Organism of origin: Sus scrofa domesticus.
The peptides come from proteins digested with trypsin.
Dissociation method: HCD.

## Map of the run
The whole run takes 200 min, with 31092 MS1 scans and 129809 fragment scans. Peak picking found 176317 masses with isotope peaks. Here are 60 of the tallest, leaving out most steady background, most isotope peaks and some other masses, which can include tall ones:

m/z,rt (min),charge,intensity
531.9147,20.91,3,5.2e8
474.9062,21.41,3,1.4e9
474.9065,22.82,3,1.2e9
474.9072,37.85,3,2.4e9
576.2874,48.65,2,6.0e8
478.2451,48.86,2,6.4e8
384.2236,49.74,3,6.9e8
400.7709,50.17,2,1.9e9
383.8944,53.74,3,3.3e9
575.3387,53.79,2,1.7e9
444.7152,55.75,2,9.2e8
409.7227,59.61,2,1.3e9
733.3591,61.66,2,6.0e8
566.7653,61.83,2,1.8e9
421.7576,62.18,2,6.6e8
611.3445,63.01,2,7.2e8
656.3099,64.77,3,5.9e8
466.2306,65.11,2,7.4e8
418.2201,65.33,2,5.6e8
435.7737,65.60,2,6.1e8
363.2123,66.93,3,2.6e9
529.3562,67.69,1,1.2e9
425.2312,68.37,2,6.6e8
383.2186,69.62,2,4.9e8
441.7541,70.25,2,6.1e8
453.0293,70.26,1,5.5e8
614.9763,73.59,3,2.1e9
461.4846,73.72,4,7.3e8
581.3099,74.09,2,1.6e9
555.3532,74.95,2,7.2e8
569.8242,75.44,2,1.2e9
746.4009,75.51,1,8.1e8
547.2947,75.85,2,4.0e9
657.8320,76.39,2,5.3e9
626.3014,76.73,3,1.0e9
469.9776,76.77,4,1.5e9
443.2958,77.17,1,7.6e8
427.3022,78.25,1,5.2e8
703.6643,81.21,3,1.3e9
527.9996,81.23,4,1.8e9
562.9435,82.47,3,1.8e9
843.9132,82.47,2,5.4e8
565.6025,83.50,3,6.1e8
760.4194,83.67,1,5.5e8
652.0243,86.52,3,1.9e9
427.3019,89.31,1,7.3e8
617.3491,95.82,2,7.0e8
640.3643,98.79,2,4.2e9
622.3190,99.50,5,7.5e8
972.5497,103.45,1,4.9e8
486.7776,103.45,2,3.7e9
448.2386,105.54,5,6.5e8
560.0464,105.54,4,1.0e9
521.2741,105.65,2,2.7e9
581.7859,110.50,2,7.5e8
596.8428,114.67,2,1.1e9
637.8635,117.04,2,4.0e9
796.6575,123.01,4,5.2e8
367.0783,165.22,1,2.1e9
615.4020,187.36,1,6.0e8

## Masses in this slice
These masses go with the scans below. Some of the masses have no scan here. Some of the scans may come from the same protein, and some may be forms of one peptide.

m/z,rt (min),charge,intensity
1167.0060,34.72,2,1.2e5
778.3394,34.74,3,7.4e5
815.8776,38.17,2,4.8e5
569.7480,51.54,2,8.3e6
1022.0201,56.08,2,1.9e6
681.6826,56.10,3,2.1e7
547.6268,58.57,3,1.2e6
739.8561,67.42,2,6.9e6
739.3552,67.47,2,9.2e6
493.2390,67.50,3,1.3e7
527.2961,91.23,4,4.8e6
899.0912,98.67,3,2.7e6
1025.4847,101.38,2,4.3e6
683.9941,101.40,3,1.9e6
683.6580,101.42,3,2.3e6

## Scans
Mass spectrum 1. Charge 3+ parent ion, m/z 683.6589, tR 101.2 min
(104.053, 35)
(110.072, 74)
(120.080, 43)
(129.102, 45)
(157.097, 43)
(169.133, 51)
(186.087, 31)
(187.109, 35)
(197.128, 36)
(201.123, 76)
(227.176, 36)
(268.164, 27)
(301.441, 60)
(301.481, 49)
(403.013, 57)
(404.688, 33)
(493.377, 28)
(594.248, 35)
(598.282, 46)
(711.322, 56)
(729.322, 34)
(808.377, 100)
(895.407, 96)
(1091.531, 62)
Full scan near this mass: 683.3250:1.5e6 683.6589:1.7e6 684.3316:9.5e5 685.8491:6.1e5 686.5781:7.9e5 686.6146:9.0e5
Peak labels:
711.32: y7
808.38: y8 +P
404.69: y8++
895.41: y9 +S
1091.53: y11 +PV
201.12: a2
268.16: internal LPG
598.28: internal PGDSLQ
104.05: immonium M
Ranked matches:
1. DLPGDSLQMPVSPSSSTSSR selected as M+1 - possible

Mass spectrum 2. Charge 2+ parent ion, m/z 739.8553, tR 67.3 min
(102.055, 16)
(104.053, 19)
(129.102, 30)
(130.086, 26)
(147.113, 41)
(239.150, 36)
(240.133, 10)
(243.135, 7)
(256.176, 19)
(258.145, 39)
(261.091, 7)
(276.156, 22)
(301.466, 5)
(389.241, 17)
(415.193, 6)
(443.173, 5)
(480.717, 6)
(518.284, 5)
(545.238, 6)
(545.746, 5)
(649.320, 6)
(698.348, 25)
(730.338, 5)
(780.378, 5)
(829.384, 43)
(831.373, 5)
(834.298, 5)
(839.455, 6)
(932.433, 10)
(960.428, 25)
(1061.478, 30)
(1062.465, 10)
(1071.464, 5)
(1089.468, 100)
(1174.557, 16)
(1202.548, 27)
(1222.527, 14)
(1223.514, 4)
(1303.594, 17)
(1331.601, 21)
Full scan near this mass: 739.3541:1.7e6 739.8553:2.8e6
Peak labels:
147.11: y1 +K
276.16: y2 +E
389.24: y3 +L
518.28: y4 +E
649.32: y5 +M
1222.53: y10
256.18: b2 +VR
698.35: b6
829.38: b7 +M
415.19: b7++
960.43: b8 +M
480.72: b8++
1089.47: b9 +E
545.24: b9++
1202.55: b10 +L
1331.60: b11 +E
129.10: y1-H2O
130.09: y1-NH3
258.15: y2-H2O
239.15: b2-NH3
1071.46: b9-H2O
932.43: a8
1061.48: a9
1174.56: a10
1303.59: a11
730.34: precursor-H2O++
243.14: internal EL
261.09: internal EM
443.17: internal PSEE
102.06: immonium E
104.05: immonium M
Ranked matches:
1. VRPSEEMMELEK selected as M+1 - confident

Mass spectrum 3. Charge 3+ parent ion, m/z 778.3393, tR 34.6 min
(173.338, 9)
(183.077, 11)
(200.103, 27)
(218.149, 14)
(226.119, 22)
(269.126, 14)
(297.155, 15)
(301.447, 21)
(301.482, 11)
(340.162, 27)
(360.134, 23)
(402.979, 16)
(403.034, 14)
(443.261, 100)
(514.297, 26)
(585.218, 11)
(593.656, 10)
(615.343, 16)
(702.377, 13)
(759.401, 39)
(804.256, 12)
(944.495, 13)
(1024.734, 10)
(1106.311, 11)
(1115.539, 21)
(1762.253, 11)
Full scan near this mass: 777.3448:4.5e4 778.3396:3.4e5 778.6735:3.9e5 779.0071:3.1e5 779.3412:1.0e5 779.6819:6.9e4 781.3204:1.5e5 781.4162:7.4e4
Peak labels:
218.15: y2 +AK
443.26: y4 +PQ
514.30: y5 +A
615.34: y6 +T
702.38: y7 +S
759.40: y8 +G
1115.54: y13
200.10: b2 +AQ
360.13: b3 +C[Carbamidomethyl]
183.08: b2-NH3
226.12: internal PQ
297.16: internal APQ
Ranked matches:
1. AQC[Carbamidomethyl]APDSQSSGEGGGGQGSTAPQAK - probable

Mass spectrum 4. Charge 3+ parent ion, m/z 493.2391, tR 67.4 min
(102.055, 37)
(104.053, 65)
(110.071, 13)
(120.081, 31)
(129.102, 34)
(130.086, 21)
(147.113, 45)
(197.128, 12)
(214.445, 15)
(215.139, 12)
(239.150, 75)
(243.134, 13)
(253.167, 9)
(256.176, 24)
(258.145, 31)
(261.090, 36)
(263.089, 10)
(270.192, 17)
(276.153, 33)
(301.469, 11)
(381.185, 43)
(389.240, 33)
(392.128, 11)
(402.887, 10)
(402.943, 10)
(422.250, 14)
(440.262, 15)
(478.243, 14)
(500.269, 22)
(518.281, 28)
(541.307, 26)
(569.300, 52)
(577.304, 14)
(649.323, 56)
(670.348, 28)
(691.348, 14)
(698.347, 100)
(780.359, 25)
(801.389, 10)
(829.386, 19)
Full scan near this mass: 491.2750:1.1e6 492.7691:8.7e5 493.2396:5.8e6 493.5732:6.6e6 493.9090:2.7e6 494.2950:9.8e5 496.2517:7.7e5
Peak labels:
147.11: y1 +K
276.15: y2 +E
389.24: y3 +L
518.28: y4 +E
649.32: y5 +M
780.36: y6 +M
256.18: b2 +VR
440.26: b4 +PS
569.30: b5 +E
698.35: b6 +E
829.39: b7 +M
129.10: y1-H2O
130.09: y1-NH3
258.15: y2-H2O
500.27: y4-H2O
239.15: b2-NH3
120.08: b2-NH3++
422.25: b4-H2O
541.31: a5
670.35: a6
801.39: a7
215.14: internal EL-CO
243.13: internal EL
261.09: internal EM
263.09: internal MM
392.13: internal EMM
102.06: immonium E
104.05: immonium M
Ranked matches:
1. VRPSEEMMELEK - confident

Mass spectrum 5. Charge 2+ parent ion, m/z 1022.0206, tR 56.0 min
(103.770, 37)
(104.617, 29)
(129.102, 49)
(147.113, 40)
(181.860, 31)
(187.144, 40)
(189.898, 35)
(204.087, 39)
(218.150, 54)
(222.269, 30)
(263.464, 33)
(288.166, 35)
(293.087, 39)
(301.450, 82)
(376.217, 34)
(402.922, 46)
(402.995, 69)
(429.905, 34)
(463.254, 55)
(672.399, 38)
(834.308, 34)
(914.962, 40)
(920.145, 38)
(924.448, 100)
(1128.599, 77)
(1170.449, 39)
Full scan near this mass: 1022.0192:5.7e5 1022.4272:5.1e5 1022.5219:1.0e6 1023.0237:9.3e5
Peak labels:
147.11: y1 +K
218.15: y2 +A
376.22: y4 +SA
463.25: y5 +S
914.96: y19++
672.40: b6
1128.60: b12
129.10: y1-H2O
187.14: a2
Ranked matches:
1. TLTISRPASSGGPPEESSAAK - probable

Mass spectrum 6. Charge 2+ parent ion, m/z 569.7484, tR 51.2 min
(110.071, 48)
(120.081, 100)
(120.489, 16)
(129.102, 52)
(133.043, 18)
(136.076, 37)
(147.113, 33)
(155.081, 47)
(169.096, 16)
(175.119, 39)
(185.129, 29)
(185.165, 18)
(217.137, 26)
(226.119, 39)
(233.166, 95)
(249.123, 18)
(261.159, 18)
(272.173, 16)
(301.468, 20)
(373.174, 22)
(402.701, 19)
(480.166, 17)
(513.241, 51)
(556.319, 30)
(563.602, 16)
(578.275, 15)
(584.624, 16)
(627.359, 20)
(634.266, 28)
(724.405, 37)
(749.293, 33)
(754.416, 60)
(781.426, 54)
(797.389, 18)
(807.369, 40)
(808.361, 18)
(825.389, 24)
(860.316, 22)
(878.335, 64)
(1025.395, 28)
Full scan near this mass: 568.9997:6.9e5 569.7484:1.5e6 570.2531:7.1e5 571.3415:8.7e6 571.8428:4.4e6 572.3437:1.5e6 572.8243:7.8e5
Peak labels:
147.11: y1 +K
634.27: y5
878.34: y7 +ED
1025.40: y8 +F
261.16: b2 +LF
749.29: b6
129.10: y1-H2O
373.17: y3-NH3
860.32: y7-H2O
233.17: a2
120.08: immonium F
Ranked matches:
1. LFEDDENEK - confident

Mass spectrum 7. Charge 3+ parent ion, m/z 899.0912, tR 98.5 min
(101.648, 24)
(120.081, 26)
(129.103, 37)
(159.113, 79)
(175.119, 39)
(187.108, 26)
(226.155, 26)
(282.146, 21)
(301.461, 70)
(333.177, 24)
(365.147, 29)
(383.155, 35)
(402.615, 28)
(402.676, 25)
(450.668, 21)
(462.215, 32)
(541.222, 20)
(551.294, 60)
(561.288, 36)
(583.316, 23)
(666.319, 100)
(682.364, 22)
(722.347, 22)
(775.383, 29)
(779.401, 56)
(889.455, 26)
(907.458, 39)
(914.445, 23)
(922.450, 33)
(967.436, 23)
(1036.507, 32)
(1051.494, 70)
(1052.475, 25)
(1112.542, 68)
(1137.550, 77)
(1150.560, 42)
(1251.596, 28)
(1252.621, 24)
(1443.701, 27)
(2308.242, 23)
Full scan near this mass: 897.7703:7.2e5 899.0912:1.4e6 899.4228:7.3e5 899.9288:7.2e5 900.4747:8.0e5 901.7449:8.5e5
Peak labels:
175.12: y1 +R
551.29: y5
666.32: y6 +D
779.40: y7 +I
907.46: y8 +Q
1036.51: y9 +E
1137.55: y10 +T
889.46: y8-H2O
383.16: b4-H2O
120.08: immonium F
Ranked matches:
1. EPSSMTENPKEDIVTEQIDFSAAR selected as M+1 - probable

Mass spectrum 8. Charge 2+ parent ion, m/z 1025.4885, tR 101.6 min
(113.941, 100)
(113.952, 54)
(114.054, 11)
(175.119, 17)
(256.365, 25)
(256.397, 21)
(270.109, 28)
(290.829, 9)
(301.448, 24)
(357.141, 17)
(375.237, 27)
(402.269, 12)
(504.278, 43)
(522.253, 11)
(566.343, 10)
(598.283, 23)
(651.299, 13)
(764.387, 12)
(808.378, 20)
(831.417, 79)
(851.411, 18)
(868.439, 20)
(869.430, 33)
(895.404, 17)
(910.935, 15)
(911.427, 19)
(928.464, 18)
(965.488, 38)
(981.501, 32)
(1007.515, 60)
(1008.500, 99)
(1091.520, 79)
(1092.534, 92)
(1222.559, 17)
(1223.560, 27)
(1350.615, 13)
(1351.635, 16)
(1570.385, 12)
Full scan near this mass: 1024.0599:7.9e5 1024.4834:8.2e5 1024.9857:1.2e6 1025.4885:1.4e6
Peak labels:
175.12: y1 +R
808.38: y8
895.40: y9 +S
1091.52: y11 +PV
1222.56: y12 +M
1350.62: y13 +Q
1223.56: b12-NH3
Ranked matches:
1. DLPGDSLQMPVSPSSSTSSR selected as M+2 - probable

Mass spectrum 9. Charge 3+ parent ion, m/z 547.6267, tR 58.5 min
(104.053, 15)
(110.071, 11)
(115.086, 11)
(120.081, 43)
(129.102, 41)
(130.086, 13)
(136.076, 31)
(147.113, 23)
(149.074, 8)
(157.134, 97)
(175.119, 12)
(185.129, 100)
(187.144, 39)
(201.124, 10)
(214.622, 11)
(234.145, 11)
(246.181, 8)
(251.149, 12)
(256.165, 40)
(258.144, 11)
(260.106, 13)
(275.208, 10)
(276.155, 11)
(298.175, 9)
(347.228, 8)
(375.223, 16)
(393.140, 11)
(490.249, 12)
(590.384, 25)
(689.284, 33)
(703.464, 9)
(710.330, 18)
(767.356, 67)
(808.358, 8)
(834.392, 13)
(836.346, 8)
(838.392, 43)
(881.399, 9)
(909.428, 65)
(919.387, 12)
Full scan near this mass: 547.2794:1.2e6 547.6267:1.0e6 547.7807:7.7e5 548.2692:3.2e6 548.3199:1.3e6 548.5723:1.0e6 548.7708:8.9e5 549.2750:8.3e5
Peak labels:
147.11: y1 +K
275.21: y2 +K
590.38: y5 +TTL
703.46: y6 +L
689.28: b7
836.35: b8 +F
129.10: y1-H2O
130.09: y1-NH3
919.39: b9-H2O
808.36: a8
120.08: immonium F
Ranked matches:
1. GSSRDGEFTLTTLKK selected as M+1 - probable

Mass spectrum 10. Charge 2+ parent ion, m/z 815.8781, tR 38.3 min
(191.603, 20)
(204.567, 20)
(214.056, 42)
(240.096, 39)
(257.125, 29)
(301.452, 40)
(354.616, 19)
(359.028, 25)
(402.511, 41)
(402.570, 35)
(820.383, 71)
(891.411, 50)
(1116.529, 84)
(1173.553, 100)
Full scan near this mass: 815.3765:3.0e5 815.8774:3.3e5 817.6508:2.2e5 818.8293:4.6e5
Peak labels:
820.38: y8
891.41: y9 +A
1116.53: y11 +PQ
1173.55: y12 +G
257.13: internal QQ
Ranked matches:
1. AEQQGPQASAEEAGTR selected as M+1 - probable

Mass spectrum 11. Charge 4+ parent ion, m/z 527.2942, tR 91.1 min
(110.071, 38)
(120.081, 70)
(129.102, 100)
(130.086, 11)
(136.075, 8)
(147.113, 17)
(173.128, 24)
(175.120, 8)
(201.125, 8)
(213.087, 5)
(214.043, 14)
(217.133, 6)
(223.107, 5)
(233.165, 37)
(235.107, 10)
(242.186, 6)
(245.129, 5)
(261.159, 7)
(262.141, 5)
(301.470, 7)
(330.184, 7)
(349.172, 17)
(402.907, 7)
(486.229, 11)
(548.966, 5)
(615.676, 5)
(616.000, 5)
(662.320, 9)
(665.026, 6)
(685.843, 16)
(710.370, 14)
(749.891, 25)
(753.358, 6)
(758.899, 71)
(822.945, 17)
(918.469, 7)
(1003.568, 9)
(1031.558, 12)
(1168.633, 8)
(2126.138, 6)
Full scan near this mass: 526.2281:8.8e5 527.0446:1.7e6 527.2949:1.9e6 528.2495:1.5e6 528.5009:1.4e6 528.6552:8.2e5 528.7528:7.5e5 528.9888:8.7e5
Peak labels:
147.11: y1 +K
262.14: y2 +D
349.17: y3 +S
486.23: y4 +H
710.37: y12++
758.90: y13++ +P
822.95: y14++ +K
548.97: y14+++
615.68: y16+++ +SI
261.16: b2 +LF
129.10: y1-H2O
130.09: y1-NH3
235.11: y4-NH3++
749.89: y13-H2O++
330.18: b3-H2O
233.17: a2
173.13: internal SI-CO
201.13: internal SI
217.13: internal PF-CO
242.19: internal IK
245.13: internal PF
110.07: immonium H
120.08: immonium F
136.08: immonium Y
Ranked matches:
1. LFSIKPFYRPLGSIHSDK selected as M+1 - probable

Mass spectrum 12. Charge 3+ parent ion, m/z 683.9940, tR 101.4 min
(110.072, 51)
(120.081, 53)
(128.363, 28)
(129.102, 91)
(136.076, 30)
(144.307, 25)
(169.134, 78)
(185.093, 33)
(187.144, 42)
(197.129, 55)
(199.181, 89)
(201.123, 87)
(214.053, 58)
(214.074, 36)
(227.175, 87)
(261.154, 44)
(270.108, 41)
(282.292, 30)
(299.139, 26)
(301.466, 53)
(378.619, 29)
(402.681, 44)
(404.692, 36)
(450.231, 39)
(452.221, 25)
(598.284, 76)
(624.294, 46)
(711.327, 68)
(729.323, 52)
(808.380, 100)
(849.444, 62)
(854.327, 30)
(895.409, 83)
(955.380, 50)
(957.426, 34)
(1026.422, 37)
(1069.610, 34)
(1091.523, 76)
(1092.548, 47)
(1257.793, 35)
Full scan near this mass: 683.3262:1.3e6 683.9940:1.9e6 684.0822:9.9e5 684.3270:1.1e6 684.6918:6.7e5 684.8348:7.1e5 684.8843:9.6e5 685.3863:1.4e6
Peak labels:
450.23: y4
624.29: y6 +SS
711.33: y7 +S
808.38: y8 +P
404.69: y8++
895.41: y9 +S
1091.52: y11 +PV
957.43: b9
201.12: a2
270.11: internal PGD
598.28: internal PGDSLQ
Ranked matches:
1. DLPGDSLQMPVSPSSSTSSR selected as M+2 - probable

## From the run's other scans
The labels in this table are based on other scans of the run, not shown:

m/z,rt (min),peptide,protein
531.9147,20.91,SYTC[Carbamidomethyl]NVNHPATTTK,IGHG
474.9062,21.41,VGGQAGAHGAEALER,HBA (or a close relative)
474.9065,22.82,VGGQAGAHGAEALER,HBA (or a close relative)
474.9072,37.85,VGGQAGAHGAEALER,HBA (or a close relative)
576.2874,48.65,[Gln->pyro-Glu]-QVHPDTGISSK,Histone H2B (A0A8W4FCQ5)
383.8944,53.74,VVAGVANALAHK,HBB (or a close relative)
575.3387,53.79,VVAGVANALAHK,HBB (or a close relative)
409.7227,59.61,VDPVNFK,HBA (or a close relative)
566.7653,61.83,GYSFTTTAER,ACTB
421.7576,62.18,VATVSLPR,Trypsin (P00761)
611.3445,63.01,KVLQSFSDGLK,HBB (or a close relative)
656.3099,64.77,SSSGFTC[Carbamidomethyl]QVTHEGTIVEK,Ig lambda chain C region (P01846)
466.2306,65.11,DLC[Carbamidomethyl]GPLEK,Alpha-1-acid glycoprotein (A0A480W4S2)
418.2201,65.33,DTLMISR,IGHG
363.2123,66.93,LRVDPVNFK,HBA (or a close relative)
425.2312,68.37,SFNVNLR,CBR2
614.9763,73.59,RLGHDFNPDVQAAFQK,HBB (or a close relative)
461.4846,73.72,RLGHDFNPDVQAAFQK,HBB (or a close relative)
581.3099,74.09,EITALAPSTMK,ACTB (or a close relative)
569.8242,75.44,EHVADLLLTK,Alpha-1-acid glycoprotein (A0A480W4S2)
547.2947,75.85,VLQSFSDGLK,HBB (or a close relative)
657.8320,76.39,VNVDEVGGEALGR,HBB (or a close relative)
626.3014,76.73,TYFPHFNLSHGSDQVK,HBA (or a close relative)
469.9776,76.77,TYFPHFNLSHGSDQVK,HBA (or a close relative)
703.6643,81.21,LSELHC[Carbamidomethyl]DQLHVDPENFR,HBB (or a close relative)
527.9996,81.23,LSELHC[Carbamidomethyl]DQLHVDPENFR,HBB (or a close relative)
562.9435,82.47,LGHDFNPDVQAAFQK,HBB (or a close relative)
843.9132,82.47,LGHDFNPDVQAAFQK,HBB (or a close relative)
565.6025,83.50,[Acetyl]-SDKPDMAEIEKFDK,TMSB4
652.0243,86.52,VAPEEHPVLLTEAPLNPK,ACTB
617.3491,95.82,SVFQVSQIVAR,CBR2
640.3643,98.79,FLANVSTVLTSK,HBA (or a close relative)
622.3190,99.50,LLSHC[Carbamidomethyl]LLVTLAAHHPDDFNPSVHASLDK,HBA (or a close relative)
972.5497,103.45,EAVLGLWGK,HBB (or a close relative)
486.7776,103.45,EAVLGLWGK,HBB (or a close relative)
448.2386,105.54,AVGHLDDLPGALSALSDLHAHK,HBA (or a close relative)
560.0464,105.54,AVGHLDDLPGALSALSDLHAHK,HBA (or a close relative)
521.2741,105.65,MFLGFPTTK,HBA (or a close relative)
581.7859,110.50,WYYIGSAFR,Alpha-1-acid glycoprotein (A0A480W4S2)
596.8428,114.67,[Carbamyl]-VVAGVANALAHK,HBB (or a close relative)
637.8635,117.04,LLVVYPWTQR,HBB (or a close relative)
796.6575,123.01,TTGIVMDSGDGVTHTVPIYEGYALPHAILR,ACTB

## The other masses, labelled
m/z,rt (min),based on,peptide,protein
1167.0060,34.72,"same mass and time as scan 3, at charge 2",AQC[Carbamidomethyl]APDSQSSGEGGGGQGSTAPQAK,A-kinase anchor protein 2 isoform X1 (A0A480YVP6)
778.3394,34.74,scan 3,AQC[Carbamidomethyl]APDSQSSGEGGGGQGSTAPQAK,A-kinase anchor protein 2 isoform X1 (A0A480YVP6)
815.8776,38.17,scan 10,AEQQGPQASAEEAGTR selected as M+1,A-kinase anchor protein 2 isoform X1 (A0A480YVP6)
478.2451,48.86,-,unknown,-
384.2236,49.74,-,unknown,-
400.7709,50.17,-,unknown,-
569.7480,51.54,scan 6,LFEDDENEK,A-kinase anchor protein 2 isoform X1 (A0A480YVP6)
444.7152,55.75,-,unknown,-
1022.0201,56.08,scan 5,TLTISRPASSGGPPEESSAAK,A-kinase anchor protein 2 isoform X1 (A0A480YVP6)
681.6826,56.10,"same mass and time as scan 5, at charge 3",TLTISRPASSGGPPEESSAAK,A-kinase anchor protein 2 isoform X1 (A0A480YVP6)
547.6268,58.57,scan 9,GSSRDGEFTLTTLKK selected as M+1,A-kinase anchor protein 2 isoform X1 (A0A480YVP6)
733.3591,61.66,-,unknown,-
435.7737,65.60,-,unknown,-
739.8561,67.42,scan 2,VRPSEEMMELEK selected as M+1,A-kinase anchor protein 2 isoform X1 (A0A480YVP6)
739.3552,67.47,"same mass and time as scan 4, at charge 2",VRPSEEMMELEK,A-kinase anchor protein 2 isoform X1 (A0A480YVP6)
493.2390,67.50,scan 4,VRPSEEMMELEK,A-kinase anchor protein 2 isoform X1 (A0A480YVP6)
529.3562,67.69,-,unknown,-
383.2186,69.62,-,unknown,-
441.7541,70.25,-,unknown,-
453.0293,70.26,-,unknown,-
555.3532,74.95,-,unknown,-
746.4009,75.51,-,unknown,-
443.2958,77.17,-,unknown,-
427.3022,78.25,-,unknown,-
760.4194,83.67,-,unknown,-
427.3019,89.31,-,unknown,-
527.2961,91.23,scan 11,LFSIKPFYRPLGSIHSDK selected as M+1,A-kinase anchor protein 2 isoform X1 (A0A480YVP6)
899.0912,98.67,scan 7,EPSSMTENPKEDIVTEQIDFSAAR selected as M+1,A-kinase anchor protein 2 isoform X1 (A0A480YVP6)
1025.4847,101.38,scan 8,DLPGDSLQMPVSPSSSTSSR selected as M+2,A-kinase anchor protein 2 isoform X1 (A0A480YVP6)
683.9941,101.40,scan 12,DLPGDSLQMPVSPSSSTSSR selected as M+2,A-kinase anchor protein 2 isoform X1 (A0A480YVP6)
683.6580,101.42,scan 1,DLPGDSLQMPVSPSSSTSSR selected as M+1 (uncertain),"A-kinase anchor protein 2 isoform X1 (A0A480YVP6), if the peptide is right"
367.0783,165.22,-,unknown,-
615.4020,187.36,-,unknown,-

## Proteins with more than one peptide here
- Scans 2, 3, 4, 5, 6, 7, 8, 9, 10, 11 and 12: 9 peptides of A-kinase anchor protein 2 isoform X1 (A0A480YVP6). These scans cover residues 615-649, 667-675, 683-694, 779-802, 824-862, 866-890 and 1074-1089 of its 1338 residues. Scan 1 may belong here too.